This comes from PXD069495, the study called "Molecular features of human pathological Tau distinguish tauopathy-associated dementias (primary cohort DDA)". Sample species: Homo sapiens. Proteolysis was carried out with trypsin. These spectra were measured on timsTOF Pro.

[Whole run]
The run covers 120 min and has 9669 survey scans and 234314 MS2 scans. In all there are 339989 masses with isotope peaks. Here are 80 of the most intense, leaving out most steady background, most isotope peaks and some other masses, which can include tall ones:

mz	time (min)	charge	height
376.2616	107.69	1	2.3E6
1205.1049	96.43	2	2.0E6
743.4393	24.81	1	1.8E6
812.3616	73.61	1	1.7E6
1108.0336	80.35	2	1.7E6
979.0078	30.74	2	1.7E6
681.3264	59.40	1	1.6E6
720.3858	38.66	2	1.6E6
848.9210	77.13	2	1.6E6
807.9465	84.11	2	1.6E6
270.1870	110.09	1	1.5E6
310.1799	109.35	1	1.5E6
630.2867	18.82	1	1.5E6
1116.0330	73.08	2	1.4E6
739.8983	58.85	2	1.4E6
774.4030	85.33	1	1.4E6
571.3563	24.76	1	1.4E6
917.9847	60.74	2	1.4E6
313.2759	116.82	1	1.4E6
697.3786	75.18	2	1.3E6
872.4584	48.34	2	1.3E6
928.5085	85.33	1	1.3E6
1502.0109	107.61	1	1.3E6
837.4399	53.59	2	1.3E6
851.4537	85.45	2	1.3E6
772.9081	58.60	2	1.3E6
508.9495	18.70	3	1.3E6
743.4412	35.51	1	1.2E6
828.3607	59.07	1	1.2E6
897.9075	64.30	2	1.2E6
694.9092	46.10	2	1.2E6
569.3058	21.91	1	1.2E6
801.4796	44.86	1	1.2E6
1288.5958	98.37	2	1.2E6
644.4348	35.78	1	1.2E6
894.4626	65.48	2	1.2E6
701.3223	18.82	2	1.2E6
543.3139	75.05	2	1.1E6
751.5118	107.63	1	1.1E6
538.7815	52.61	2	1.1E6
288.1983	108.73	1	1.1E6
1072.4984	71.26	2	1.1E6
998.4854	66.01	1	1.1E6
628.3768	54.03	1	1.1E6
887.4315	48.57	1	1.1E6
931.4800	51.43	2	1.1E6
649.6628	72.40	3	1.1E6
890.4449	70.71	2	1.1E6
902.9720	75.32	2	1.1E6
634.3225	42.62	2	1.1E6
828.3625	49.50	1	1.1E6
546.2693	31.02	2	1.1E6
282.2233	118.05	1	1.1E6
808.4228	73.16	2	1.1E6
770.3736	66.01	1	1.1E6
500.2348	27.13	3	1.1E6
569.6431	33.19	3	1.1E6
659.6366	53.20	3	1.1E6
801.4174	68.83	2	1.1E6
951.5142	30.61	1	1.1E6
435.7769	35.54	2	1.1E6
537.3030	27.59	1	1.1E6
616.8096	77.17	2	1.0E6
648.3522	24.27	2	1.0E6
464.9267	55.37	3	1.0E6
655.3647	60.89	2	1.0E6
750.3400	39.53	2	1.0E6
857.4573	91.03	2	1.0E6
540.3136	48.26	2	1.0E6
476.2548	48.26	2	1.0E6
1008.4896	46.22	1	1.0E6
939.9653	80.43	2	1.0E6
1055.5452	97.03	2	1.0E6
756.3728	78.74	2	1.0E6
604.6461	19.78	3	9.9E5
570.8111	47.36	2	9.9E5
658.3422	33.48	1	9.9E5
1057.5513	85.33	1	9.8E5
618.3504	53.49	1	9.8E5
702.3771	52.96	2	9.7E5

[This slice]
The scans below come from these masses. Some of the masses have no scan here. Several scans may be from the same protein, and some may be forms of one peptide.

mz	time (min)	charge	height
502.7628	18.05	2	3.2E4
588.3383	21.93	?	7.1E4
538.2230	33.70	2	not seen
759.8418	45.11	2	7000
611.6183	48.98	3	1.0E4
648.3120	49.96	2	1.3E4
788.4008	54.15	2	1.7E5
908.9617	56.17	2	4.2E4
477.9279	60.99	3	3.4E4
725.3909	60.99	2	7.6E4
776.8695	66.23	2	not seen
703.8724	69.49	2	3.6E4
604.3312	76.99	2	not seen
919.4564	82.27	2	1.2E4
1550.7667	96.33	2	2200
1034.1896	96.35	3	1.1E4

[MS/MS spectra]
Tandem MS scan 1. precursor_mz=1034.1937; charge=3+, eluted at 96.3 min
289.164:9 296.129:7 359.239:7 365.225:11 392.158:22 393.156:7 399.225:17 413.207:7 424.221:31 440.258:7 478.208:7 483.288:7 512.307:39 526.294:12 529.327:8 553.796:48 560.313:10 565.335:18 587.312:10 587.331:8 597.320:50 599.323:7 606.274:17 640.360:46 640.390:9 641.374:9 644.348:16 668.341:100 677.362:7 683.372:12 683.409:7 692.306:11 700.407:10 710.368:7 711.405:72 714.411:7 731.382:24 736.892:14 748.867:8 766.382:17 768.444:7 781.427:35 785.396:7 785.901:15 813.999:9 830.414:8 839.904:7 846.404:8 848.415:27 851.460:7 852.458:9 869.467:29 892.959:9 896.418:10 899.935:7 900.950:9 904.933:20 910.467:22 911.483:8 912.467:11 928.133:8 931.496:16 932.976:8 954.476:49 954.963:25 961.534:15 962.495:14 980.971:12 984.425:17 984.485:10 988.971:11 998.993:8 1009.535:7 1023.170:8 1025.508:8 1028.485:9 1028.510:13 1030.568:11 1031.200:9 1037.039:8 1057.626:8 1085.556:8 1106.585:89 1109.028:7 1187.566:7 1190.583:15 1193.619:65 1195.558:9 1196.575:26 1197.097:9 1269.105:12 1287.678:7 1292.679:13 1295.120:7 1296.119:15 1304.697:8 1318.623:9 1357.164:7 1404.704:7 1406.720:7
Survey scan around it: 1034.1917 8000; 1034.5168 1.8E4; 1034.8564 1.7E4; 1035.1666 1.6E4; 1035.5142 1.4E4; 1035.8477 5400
Rank 1: VVAELQAGTC(+71.04)FINNYNVSPVELPFGGYK - firm
Source protein: 4-trimethylaminobutyraldehyde dehydrogenase (ALDH9A1, P49189)
Assignments: internal NNY 392.16, b4 399.23, y4 424.22, b5 512.31, y10(2+) 553.80, y11(2+) 597.32, b6 640.36, y6 668.34, internal PVELPF 683.37, a7 683.41, b7 711.41, y7 781.43, y14(2+) 785.40, b9-H2O 851.46, b9-NH3 852.46, b9 869.47, y8 910.47, y9 1009.54, b10-H2O 1025.51, parent-NH3(3+) 1028.51, y10 1106.59, b11 1190.58, y11 1193.62, y21(2+) 1195.56, y12 1292.68, y23(2+) 1295.12, y13 1406.72
Likely also present: MGVEAVM(+15.99)ALLEGTPDTPAC(+71.04)VVSLSGNQAVR [z=3] - y6 644.35, y7 731.38, y9 931.50, y10 1030.57

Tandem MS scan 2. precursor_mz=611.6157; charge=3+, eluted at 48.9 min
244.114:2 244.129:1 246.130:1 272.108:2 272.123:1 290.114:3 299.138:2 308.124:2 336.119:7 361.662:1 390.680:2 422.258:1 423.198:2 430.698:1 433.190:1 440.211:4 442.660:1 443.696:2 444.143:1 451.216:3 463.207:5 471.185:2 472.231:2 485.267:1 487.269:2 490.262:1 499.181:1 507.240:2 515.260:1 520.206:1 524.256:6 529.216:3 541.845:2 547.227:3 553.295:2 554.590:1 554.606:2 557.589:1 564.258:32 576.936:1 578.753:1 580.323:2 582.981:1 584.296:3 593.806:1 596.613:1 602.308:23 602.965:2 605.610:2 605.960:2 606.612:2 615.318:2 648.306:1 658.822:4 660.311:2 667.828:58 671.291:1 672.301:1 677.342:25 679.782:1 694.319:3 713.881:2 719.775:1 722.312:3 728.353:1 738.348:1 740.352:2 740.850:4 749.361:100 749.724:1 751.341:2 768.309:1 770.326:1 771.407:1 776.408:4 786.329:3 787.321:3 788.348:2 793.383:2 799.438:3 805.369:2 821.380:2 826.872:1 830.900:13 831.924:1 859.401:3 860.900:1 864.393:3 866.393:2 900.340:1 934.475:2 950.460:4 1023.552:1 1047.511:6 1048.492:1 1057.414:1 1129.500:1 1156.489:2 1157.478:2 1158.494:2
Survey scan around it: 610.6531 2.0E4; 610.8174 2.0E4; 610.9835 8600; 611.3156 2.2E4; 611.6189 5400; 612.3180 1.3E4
Rank 1: DGYYMRPC(+71.04)VLTNC(+71.04)R - firm
Source protein: 4-trimethylaminobutyraldehyde dehydrogenase (ALDH9A1, P49189)
Assignments: internal PC(+71.04) 272.11, a3 308.12, b3 336.12, b7-H2O(2+) 433.19, y3 463.21, a4 471.19, b4 499.18, y8-H2O(2+) 515.26, b8-H2O(2+) 520.21, y8(2+) 524.26, b8(2+) 529.22, y4-NH3 547.23, y4 564.26, b9(2+) 578.75, y9-NH3(2+) 593.81, y9(2+) 602.31, parent-H2O(3+) 605.61, y10-H2O(2+) 658.82, y5-NH3 660.31, y10(2+) 667.83, y5 677.34, y11-H2O(2+) 740.35, y11-NH3(2+) 740.85, y11(2+) 749.36, b6-H2O 768.31, y6 776.41, b6 786.33, y12(2+) 830.90, y13(2+) 859.40, y7 950.46, y8 1047.51, b8 1057.41, b9 1156.49

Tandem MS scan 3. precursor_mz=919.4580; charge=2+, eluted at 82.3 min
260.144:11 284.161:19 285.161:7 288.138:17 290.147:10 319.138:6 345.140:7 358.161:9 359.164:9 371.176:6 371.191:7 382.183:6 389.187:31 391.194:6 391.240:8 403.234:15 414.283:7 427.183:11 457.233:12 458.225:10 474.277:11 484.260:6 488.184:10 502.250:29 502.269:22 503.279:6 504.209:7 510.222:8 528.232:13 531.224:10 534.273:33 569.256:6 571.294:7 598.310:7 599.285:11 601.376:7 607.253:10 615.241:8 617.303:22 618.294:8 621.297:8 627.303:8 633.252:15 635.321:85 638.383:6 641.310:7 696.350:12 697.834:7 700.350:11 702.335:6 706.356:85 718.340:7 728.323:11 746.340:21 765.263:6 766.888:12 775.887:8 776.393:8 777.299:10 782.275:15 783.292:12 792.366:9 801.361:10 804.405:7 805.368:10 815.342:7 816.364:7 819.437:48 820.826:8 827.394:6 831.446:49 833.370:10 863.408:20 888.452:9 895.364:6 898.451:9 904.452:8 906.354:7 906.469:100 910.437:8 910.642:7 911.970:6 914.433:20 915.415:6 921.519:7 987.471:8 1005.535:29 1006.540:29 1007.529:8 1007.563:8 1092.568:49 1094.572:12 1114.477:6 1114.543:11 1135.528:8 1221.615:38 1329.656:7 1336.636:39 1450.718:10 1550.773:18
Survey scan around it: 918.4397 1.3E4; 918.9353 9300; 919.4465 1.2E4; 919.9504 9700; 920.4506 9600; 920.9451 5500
Rank 1: LC(+71.04)TLDESVSLATMIDR - firm
Source protein: NIF3-like protein 1 (NIF3L1, Q9GZT8)
Assignments: a2 260.14, b2 288.14, y2 290.15, internal LDE 358.16, b3-H2O 371.18, b3 389.19, y3 403.23, a4 474.28, b4-H2O 484.26, b4 502.27, y9(2+) 503.28, internal C(+71.04)TLD 504.21, y4 534.27, b5-H2O 599.29, b5 617.30, y5-NH3 618.29, y5 635.32, y6 706.36, a6 718.34, b6-H2O 728.32, b6 746.34, y14-H2O(2+) 766.89, y14(2+) 775.89, y14(2+)+i 776.39, y7 819.44, b7 833.37, y8-H2O 888.45, y8 906.47, parent-H2O(2+) 910.44, b8-H2O 914.43, y9 1005.54, y9+i 1006.54, y10 1092.57, b10-H2O 1114.54, y11 1221.62, y12 1336.64, y14 1550.77

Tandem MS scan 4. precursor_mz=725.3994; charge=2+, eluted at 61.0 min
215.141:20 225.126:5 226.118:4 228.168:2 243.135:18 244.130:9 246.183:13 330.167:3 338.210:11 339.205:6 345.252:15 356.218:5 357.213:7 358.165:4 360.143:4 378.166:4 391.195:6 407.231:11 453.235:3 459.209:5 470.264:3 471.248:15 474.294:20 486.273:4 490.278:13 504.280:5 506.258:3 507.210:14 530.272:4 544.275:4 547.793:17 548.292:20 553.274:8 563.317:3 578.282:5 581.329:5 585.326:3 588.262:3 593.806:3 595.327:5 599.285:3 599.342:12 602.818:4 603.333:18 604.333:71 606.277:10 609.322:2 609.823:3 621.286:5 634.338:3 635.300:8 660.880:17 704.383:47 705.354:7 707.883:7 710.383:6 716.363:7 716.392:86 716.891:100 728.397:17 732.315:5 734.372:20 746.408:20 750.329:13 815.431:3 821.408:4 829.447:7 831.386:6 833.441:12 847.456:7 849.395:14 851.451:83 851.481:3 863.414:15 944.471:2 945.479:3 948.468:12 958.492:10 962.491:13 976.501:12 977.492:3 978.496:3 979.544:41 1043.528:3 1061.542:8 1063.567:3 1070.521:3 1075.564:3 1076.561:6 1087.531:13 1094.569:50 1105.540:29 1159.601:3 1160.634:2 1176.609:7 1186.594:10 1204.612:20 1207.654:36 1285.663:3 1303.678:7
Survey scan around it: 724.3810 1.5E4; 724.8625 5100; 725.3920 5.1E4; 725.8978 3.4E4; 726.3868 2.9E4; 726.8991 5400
Rank 1: EILDKFTEEVVK - firm
Source protein: 4-trimethylaminobutyraldehyde dehydrogenase (ALDH9A1, P49189)
Assignments: a2 215.14, b2-H2O 225.13, b2 243.14, internal DK 244.13, y2 246.18, b3-H2O 338.21, y3 345.25, b3 356.22, internal LDK 357.21, internal TEE 360.14, internal FTE 378.17, internal DKF 391.20, b4-H2O 453.24, internal TEEV 459.21, b4 471.25, y4 474.29, y8(2+) 490.28, internal LDKF 504.28, internal FTEE 507.21, b9-H2O(2+) 544.28, y9(2+) 547.79, y9(2+)+i 548.29, b9(2+) 553.27, b5-H2O 581.33, y5-H2O 585.33, b10-H2O(2+) 593.81, y10-H2O(2+) 595.33, b5 599.34, b10(2+) 602.82, y5 603.33, y10(2+) 604.33, y11(2+) 660.88, y6 704.38, parent-H2O(2+) 716.39, parent-NH3(2+) 716.89, b6-H2O 728.40, b6 746.41, b7-H2O 829.45, y7-H2O 833.44, b7 847.46, y7 851.45, b8-H2O 958.49, b8 976.50, y8 979.54, y9-H2O 1076.56, b9-H2O 1087.53, y9 1094.57, b9 1105.54, a10 1176.61, b10-H2O 1186.59, b10 1204.61, y10 1207.65, b11-H2O 1285.66, b11 1303.68

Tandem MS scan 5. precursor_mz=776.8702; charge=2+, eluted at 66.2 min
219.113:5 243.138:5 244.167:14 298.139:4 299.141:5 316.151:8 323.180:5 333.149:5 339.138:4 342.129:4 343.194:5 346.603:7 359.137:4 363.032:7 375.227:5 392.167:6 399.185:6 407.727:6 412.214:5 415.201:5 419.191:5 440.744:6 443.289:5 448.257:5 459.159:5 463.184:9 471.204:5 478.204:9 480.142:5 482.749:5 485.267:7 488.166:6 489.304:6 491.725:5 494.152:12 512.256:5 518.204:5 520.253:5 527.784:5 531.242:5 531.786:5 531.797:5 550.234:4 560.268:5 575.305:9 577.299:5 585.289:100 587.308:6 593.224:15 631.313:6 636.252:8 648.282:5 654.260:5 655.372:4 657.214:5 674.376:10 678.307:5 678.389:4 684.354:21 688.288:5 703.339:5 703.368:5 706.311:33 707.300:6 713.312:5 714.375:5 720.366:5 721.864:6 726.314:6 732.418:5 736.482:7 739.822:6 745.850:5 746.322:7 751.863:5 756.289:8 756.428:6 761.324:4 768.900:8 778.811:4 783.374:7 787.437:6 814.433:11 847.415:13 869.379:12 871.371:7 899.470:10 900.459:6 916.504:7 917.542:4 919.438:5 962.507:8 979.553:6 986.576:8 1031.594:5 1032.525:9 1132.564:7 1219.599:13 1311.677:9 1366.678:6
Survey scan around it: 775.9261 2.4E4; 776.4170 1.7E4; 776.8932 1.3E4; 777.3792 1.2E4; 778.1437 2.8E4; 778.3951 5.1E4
Rank 1: VLC(+47.98)GGDIYVPEDPK - fair
Source protein: 4-trimethylaminobutyraldehyde dehydrogenase (ALDH9A1, P49189), if the peptide is right
Assignments: y2 244.17, internal PED 342.13, y7-H2O(2+) 415.20, y4-NH3 471.20, b5 478.20, y5 585.29, b6 593.22, y6 684.35, b7-H2O 688.29, b7 706.31, y7 847.42, b8 869.38, y10 1132.56

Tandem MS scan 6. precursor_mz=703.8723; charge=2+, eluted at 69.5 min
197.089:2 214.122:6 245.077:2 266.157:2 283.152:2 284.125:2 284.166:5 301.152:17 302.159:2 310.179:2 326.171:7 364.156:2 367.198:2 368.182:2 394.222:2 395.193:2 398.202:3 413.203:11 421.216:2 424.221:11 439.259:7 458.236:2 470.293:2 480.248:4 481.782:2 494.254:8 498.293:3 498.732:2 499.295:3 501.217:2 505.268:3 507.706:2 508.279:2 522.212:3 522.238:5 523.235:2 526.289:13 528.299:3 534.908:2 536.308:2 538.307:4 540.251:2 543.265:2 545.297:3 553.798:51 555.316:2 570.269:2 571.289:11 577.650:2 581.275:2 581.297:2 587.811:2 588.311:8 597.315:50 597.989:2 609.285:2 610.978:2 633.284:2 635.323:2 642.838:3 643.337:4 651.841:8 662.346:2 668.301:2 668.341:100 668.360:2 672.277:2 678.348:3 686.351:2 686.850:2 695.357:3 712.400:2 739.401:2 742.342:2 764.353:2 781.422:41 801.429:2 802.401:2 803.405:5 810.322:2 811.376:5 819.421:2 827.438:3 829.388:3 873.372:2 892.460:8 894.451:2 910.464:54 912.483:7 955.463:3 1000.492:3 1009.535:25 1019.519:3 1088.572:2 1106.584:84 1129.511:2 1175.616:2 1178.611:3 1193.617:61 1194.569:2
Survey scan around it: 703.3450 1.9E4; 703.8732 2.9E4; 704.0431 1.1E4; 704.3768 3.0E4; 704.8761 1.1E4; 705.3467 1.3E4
Compared with scan 1, the neutral mass is about 1693.83 Da lighter. The peaks in common include that scan's y6, y7, y8, y9, y10, y10(2+), y11 and y11(2+).
Rank 1: NVSPVELPFGGYK - firm
Source protein: 4-trimethylaminobutyraldehyde dehydrogenase (ALDH9A1, P49189)
Assignments: b2-NH3 197.09, b2 214.12, b3-NH3 284.13, b3 301.15, y2 310.18, internal PVE 326.17, y3 367.20, b4 398.20, internal SPVE 413.20, y4 424.22, internal PVEL 439.26, b5-NH3 480.25, y9(2+) 505.27, internal PFGGY 522.24, internal PVELP 536.31, y10(2+) 553.80, y5 571.29, y11-H2O(2+) 588.31, y11(2+) 597.32, b6-NH3 609.29, y6 668.34, parent-NH3(2+) 695.36, b7 739.40, y7 781.42, b8-NH3 819.42, y8-H2O 892.46, y8 910.46, y9 1009.54, y10-H2O 1088.57, y10 1106.58, y11-H2O 1175.62, y11 1193.62

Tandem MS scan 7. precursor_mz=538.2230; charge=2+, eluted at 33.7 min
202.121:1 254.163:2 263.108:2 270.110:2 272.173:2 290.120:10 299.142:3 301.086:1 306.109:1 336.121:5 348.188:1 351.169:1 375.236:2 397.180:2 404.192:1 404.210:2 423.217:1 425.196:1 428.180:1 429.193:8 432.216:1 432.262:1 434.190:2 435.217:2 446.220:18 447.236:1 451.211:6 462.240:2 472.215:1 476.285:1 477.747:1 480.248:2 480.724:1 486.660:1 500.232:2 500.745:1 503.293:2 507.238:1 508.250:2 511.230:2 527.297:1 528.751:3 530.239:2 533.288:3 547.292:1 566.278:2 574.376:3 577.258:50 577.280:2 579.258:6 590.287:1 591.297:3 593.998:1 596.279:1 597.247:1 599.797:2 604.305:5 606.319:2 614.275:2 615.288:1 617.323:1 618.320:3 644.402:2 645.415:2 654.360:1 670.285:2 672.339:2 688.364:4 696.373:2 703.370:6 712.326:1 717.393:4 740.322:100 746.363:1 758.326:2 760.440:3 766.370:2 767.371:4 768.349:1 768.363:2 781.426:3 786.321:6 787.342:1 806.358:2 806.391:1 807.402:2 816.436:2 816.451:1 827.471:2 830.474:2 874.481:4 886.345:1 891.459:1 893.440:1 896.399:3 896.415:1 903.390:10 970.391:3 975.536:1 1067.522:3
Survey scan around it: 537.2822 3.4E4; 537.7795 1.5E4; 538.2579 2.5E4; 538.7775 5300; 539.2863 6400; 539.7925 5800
Compared with scan 2, this peptide measures about 757.39 Da lighter. The peaks in common include that scan's b3 and b6. Shifted by that mass: scan 2's y8 to 290.12 (y2 here).
Rank 1: DGYYMRPC(+71.04) - firm
Source protein: 4-trimethylaminobutyraldehyde dehydrogenase (ALDH9A1, P49189)
Assignments: internal RP 254.16, y2 290.12, b3 336.12, y3-NH3 429.19, y3 446.22, internal YMR 451.21, y4 577.26, internal YYMR 614.28, y5 740.32, b6 786.32, y6-NH3 886.35, y6 903.39

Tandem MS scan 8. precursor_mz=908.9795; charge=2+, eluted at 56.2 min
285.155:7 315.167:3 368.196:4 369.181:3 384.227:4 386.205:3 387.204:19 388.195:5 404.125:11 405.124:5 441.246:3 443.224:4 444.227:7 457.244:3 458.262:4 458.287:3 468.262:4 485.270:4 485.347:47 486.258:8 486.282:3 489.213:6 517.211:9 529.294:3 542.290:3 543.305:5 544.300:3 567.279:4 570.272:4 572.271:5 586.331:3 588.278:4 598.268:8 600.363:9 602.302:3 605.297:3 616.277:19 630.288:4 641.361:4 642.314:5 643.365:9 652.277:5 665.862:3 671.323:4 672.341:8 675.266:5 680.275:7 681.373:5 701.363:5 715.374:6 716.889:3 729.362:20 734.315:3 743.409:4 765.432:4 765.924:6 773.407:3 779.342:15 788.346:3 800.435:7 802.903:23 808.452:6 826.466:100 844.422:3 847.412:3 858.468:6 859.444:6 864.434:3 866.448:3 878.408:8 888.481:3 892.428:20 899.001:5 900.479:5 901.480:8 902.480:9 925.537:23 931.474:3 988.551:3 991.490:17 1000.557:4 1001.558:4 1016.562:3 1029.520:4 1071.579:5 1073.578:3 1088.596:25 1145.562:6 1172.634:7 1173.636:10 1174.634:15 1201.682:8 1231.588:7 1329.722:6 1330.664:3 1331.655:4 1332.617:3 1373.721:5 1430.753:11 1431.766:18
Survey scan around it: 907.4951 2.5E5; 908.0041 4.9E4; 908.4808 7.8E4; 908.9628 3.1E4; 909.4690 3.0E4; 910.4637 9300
Rank 1: VLC(+71.04)GGDIYVPEDPKLK - firm
Source protein: 4-trimethylaminobutyraldehyde dehydrogenase (ALDH9A1, P49189)
Assignments: b3 387.20, internal C(+71.04)GGD 404.13, b4 444.23, y4 485.35, internal PEDPK 567.28, a6 588.28, b6-H2O 598.27, y5 600.36, b6 616.28, a7 701.36, b7 729.36, y14(2+) 802.90, y7-H2O 808.45, y7 826.47, y15(2+) 859.44, a8 864.43, b8 892.43, parent-NH3(2+) 900.48, y8 925.54, b9 991.49, y9-NH3 1071.58, y9 1088.60, y10 1201.68, b12 1332.62, y12 1373.72, y13 1430.75, y13+i 1431.77

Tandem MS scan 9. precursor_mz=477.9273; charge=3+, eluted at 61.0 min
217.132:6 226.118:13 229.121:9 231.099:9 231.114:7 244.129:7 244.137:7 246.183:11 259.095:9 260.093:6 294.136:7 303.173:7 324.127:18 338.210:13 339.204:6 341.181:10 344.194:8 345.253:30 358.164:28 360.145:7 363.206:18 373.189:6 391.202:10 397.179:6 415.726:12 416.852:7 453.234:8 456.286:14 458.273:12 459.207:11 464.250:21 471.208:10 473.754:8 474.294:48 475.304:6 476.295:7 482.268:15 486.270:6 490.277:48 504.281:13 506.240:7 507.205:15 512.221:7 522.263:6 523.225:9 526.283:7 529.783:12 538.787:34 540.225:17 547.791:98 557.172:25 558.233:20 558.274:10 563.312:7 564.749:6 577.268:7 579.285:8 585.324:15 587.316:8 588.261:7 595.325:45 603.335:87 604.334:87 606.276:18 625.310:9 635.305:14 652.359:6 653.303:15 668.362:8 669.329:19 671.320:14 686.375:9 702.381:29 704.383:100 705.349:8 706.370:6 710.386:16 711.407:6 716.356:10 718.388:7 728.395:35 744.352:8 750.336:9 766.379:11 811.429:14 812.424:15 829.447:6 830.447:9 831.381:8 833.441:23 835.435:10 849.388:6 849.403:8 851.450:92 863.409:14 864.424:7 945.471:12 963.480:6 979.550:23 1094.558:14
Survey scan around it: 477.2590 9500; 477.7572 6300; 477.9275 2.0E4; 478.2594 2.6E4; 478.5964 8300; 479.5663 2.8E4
Against scan 4, this peptide measures about 18.02 Da lighter. The peaks in common include scan 4's y5, y6, y7, y8, y8(2+), y9, y9(2+) and y10(2+). Moved by the same mass: that scan's b4 to 453.23, b6 to 728.40, b7 to 829.45.
Rank 1: (-18.01)-EILDKFTEEVVK - fair
Source protein: 4-trimethylaminobutyraldehyde dehydrogenase (ALDH9A1, P49189), if the peptide is right
Assignments: internal TE 231.10, internal DK 244.13, y2 246.18, internal EE 259.10, b3 338.21, y3 345.25, internal EEV 358.16, b4 453.23, y4-H2O 456.29, internal TEEV 459.21, y4 474.29, y8(2+) 490.28, internal LDKF 504.28, y9-H2O(2+) 538.79, y9(2+) 547.79, b5-H2O 563.31, y5-H2O 585.32, y10-H2O(2+) 595.33, y5 603.34, y10(2+) 604.33, y11-NH3(2+) 652.36, y6-H2O 686.38, y6 704.38, b6-H2O 710.39, b6 728.40, b7-H2O 811.43, b7-NH3 812.42, b7 829.45, y7-H2O 833.44, y7 851.45, y8 979.55, y9 1094.56

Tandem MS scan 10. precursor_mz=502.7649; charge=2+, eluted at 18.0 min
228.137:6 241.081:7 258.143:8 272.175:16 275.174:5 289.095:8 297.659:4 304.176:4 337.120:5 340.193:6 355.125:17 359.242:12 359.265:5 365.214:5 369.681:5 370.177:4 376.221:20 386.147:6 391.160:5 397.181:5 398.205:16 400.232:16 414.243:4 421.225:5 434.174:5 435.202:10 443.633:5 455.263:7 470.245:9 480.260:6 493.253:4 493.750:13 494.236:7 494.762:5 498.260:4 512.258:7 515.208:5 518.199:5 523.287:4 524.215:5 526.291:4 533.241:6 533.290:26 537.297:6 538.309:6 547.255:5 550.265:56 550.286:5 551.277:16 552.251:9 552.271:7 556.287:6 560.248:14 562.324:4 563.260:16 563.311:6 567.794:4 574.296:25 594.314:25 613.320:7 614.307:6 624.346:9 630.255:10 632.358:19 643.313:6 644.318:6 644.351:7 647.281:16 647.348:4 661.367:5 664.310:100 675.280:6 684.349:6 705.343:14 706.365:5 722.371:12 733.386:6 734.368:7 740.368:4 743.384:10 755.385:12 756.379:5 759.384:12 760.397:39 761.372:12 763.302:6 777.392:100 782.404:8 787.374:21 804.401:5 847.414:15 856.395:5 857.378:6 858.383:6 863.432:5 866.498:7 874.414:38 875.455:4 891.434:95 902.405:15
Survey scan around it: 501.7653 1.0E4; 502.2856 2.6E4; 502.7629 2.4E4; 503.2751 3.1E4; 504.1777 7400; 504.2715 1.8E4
Rank 1: INLNC(+71.04)TQK - firm
Source protein: NIF3-like protein 1 (NIF3L1, Q9GZT8)
Assignments: b2 228.14, y2-NH3 258.14, y2 275.17, y3 376.22, b4 455.26, parent-H2O(2+) 493.75, y4-NH3 533.24, y4 550.27, y5-NH3 647.28, y5 664.31, y6-H2O 759.38, y6 777.39, y7-NH3 874.41, y7 891.43

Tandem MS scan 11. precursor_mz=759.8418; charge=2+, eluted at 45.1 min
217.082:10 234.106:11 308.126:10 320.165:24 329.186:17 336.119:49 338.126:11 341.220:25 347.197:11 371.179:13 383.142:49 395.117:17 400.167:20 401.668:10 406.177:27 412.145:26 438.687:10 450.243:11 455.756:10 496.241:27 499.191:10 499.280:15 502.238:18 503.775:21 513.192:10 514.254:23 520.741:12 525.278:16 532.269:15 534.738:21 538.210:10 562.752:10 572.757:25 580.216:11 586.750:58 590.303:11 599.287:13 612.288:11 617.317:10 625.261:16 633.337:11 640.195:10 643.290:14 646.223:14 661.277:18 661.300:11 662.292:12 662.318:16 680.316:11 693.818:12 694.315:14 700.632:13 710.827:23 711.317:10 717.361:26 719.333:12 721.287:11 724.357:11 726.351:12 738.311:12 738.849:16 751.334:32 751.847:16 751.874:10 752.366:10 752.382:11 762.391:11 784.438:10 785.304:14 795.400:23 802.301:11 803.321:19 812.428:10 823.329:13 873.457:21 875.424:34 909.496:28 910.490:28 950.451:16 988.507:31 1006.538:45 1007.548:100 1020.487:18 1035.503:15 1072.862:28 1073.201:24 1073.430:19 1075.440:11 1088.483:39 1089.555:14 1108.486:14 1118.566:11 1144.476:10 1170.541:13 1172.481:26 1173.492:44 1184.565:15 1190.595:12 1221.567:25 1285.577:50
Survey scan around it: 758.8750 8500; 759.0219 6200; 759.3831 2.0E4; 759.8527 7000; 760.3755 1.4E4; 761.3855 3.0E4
Rank 1: DGYYM(+15.99)RPC(+71.04)VLTN - firm
Source protein: 4-trimethylaminobutyraldehyde dehydrogenase (ALDH9A1, P49189)
Assignments: y2-NH3 217.08, y2 234.11, a3 308.13, y3-H2O 329.19, b3 336.12, y3 347.20, internal PC(+71.04)V 371.18, b6(2+) 401.67, b4 499.19, y8-NH3(2+) 502.24, b9(2+) 586.75, b10(2+) 643.29, b5 646.22, b11(2+) 693.82, b11(2+)+i 694.32, y6 717.36, parent-NH3(2+) 751.33, b6-NH3 785.30, y7 873.46, y8 1020.49, b8 1073.43, b9 1172.48, b10 1285.58

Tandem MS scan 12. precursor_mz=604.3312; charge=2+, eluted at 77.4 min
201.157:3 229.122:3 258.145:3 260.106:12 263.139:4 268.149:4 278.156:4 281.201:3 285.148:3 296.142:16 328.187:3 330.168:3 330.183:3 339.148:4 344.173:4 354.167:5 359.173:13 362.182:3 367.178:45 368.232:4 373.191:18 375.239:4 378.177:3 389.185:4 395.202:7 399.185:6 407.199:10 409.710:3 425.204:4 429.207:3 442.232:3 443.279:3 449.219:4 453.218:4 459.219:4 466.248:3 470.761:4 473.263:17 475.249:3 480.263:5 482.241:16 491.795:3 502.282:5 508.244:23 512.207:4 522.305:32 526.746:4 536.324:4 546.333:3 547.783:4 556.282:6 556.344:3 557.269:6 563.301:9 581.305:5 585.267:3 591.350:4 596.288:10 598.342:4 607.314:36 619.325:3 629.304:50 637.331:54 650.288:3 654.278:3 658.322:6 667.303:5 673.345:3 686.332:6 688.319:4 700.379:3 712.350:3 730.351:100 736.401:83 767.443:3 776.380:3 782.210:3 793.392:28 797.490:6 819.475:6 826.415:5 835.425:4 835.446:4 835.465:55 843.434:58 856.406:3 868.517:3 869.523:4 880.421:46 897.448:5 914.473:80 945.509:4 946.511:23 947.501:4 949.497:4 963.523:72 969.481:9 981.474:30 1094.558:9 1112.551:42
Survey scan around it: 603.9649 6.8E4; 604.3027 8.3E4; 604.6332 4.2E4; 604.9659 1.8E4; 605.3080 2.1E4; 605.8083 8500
Rank 1: LMQVVDFLSR - firm
Source protein: NIF3-like protein 1 (NIF3L1, Q9GZT8)
Assignments: internal MQV 359.17, b3 373.19, y3 375.24, internal QVVD 442.23, y8-H2O(2+) 473.26, y4 522.31, y9(2+) 547.78, y5-H2O 619.33, y5 637.33, y6 736.40, y7 835.47, y8-H2O 945.51, b8 946.51, y8 963.52, y9 1094.56

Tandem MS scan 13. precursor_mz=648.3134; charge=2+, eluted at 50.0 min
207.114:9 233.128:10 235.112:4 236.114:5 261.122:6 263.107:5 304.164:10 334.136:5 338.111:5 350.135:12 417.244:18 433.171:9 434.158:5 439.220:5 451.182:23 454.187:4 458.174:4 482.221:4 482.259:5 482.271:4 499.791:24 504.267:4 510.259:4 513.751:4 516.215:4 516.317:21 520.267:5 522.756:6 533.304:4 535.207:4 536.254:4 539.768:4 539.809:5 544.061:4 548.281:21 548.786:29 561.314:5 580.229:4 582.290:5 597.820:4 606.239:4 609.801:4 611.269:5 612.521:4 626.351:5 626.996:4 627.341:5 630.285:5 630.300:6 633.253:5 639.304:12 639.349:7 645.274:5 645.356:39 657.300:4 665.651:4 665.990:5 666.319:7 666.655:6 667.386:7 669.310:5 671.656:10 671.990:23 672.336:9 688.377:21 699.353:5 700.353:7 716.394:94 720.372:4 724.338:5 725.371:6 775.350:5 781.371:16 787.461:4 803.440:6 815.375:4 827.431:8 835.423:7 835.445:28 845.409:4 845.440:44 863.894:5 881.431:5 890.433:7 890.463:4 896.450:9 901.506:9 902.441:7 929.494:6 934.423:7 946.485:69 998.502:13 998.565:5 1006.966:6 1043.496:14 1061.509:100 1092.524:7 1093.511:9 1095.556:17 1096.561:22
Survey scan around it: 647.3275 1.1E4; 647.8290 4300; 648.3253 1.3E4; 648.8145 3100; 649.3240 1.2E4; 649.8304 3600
Rank 1: SFDTEAEVLER - firm
Source protein: 4-trimethylaminobutyraldehyde dehydrogenase (ALDH9A1, P49189)
Assignments: a2 207.11, b2 235.11, y2 304.16, b3 350.14, y3 417.24, b4-H2O 433.17, b4 451.18, y4 516.32, y9-NH3(2+) 522.76, b5 580.23, y5-H2O 627.34, b6-H2O 633.25, parent-H2O(2+) 639.30, y5 645.36, y6 716.39, y7-H2O 827.43, y7 845.44, y8 946.49, y9-H2O 1043.50, y9 1061.51

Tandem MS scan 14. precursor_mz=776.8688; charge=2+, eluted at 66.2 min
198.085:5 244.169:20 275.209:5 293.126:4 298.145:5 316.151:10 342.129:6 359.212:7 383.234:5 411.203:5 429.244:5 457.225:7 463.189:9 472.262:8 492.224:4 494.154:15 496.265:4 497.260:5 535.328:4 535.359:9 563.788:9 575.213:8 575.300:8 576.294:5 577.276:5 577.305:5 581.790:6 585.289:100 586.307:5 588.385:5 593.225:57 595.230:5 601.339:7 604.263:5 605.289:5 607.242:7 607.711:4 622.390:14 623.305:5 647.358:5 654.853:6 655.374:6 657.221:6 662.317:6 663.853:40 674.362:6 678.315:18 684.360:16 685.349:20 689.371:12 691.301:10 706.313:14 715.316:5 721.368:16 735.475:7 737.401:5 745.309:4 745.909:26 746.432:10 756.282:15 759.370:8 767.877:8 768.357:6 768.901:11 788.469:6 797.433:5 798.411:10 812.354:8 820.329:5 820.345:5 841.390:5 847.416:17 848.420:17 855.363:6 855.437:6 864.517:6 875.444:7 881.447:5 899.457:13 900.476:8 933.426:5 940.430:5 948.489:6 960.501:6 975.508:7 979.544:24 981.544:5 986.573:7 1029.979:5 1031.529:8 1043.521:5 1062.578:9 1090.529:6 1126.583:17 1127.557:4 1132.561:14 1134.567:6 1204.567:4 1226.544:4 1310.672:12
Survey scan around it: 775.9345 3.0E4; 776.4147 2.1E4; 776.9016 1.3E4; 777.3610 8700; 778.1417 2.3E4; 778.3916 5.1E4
Rank 1: VLC(+47.98)GGDIYVPEDPK - speculative
Source protein: 4-trimethylaminobutyraldehyde dehydrogenase (ALDH9A1, P49189), if the peptide is right
Assignments: y2 244.17, internal PED 342.13, b6-H2O 575.21, y5 585.29, b6 593.23, a7 678.32, y6 684.36, b7 706.31, parent-NH3(2+) 768.36, y7 847.42, y7+i 848.42, y8 960.50, y10 1132.56

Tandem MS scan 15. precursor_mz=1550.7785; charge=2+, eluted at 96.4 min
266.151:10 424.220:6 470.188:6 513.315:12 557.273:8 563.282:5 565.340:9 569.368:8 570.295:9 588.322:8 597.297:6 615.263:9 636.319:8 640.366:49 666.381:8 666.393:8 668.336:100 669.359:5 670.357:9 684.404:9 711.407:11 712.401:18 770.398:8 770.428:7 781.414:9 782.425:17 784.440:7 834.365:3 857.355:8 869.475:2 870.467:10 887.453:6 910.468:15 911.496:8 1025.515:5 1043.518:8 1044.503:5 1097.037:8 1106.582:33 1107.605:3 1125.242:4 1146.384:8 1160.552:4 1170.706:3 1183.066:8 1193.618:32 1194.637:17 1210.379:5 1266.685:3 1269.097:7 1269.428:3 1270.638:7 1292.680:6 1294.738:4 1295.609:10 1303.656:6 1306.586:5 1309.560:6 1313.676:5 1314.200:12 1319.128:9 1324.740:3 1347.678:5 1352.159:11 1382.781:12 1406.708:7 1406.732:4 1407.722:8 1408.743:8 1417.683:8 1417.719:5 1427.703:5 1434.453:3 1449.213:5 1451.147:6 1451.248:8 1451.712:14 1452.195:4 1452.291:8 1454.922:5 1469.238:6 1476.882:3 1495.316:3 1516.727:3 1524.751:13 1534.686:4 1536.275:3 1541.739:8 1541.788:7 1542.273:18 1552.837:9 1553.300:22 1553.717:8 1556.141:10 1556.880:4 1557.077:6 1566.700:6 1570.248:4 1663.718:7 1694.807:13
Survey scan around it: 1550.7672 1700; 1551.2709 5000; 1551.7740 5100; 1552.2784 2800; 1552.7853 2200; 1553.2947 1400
Same neutral mass as scan 1, in a different charge state and at about the same time. The peaks in common include scan 1's y4, y6, y7, y8, y10, y11, y12 and y13.
Rank 1: VVAELQAGTC(+71.04)FINNYNVSPVELPFGGYK - firm
Source protein: 4-trimethylaminobutyraldehyde dehydrogenase (ALDH9A1, P49189)
Assignments: y4 424.22, b6 640.37, y6 668.34, b7 711.41, y7 781.41, b9 869.48, y8 910.47, b10-H2O 1025.52, b10 1043.52, y10 1106.58, y11 1193.62, y12 1292.68, b12 1303.66, y13 1406.73, b13 1417.72, y26(2+) 1451.71, parent-H2O(2+) 1541.79, parent-NH3(2+) 1542.27, b15 1694.81

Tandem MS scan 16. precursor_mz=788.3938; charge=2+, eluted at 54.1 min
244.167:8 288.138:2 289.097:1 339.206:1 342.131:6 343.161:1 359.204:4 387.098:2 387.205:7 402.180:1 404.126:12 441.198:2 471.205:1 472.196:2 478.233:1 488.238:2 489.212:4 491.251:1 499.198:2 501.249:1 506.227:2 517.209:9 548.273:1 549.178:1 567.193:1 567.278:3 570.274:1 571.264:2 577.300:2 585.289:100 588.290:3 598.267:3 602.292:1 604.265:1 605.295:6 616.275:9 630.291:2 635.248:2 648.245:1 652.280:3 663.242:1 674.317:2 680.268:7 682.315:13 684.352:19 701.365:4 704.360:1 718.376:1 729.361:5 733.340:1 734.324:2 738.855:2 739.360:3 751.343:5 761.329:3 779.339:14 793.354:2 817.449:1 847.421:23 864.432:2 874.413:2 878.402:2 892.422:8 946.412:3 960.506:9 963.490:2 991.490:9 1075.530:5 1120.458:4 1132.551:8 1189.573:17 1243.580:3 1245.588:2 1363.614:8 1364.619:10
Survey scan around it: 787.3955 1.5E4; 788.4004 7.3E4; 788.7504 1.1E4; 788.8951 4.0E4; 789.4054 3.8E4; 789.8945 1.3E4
Relative to scan 8, the neutral mass is about 241.17 Da lighter. The peaks in common include that scan's b3, b6, b7, b8 and b9. Moved by the same mass: scan 8's y7 to 585.29 (y5 here), y8 to 684.35 (y6 here), y9 to 847.42 (y7 here), y10 to 960.51 (y8 here), y12 to 1132.55 (y10 here).
Rank 1: VLC(+71.04)GGDIYVPEDPK - firm
Source protein: 4-trimethylaminobutyraldehyde dehydrogenase (ALDH9A1, P49189)
Assignments: y2 244.17, internal LC(+71.04) 288.14, internal C(+71.04)GG 289.10, internal PED 342.13, internal GGDI 343.16, b3 387.21, internal LC(+71.04)GG 402.18, internal C(+71.04)GGD 404.13, internal VPED 441.20, y4-NH3 471.21, y4 488.24, internal DIYV 491.25, b5 501.25, y5-H2O 567.28, y5 585.29, b6-H2O 598.27, b6 616.28, y12(2+) 682.32, y6 684.35, a7 701.37, b7 729.36, y13(2+) 738.86, y13(2+)+i 739.36, y7 847.42, a8 864.43, b8-H2O 874.41, b8 892.42, y8 960.51, b9 991.49, y9 1075.53, y10 1132.55, y11 1189.57, y12 1363.61, y12+i 1364.62

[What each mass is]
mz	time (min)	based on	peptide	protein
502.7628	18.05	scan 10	INLNC(+71.04)TQK	NIF3L1
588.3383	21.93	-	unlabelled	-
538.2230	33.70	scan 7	DGYYMRPC(+71.04)	ALDH9A1
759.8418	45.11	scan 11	DGYYM(+15.99)RPC(+71.04)VLTN	ALDH9A1
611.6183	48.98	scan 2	DGYYMRPC(+71.04)VLTNC(+71.04)R	ALDH9A1
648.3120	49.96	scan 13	SFDTEAEVLER	ALDH9A1
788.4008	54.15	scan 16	VLC(+71.04)GGDIYVPEDPK	ALDH9A1
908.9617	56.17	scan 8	VLC(+71.04)GGDIYVPEDPKLK	ALDH9A1
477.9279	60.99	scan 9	(-18.01)-EILDKFTEEVVK (uncertain)	ALDH9A1, if the peptide is right
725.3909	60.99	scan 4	EILDKFTEEVVK	ALDH9A1
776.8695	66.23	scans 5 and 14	VLC(+47.98)GGDIYVPEDPK (uncertain)	ALDH9A1, if the peptide is right
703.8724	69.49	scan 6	NVSPVELPFGGYK	ALDH9A1
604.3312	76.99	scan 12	LMQVVDFLSR	NIF3L1
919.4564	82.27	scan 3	LC(+71.04)TLDESVSLATMIDR	NIF3L1
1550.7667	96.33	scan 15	VVAELQAGTC(+71.04)FINNYNVSPVELPFGGYK	ALDH9A1
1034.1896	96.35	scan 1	VVAELQAGTC(+71.04)FINNYNVSPVELPFGGYK	ALDH9A1

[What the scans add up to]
- Scans 1, 2, 4, 6, 7, 8, 11, 13, 15 and 16: 9 peptides of 4-trimethylaminobutyraldehyde dehydrogenase (ALDH9A1, P49189). These scans cover residues 299-310, 353-382, 401-411 and 434-461 of its 494 residues. Scans 5, 9 and 14 may belong here too.
- Scans 3, 10 and 12: 3 peptides of NIF3-like protein 1 (NIF3L1, Q9GZT8). These scans cover residues 209-216, 218-227 and 253-268 of its 377 residues.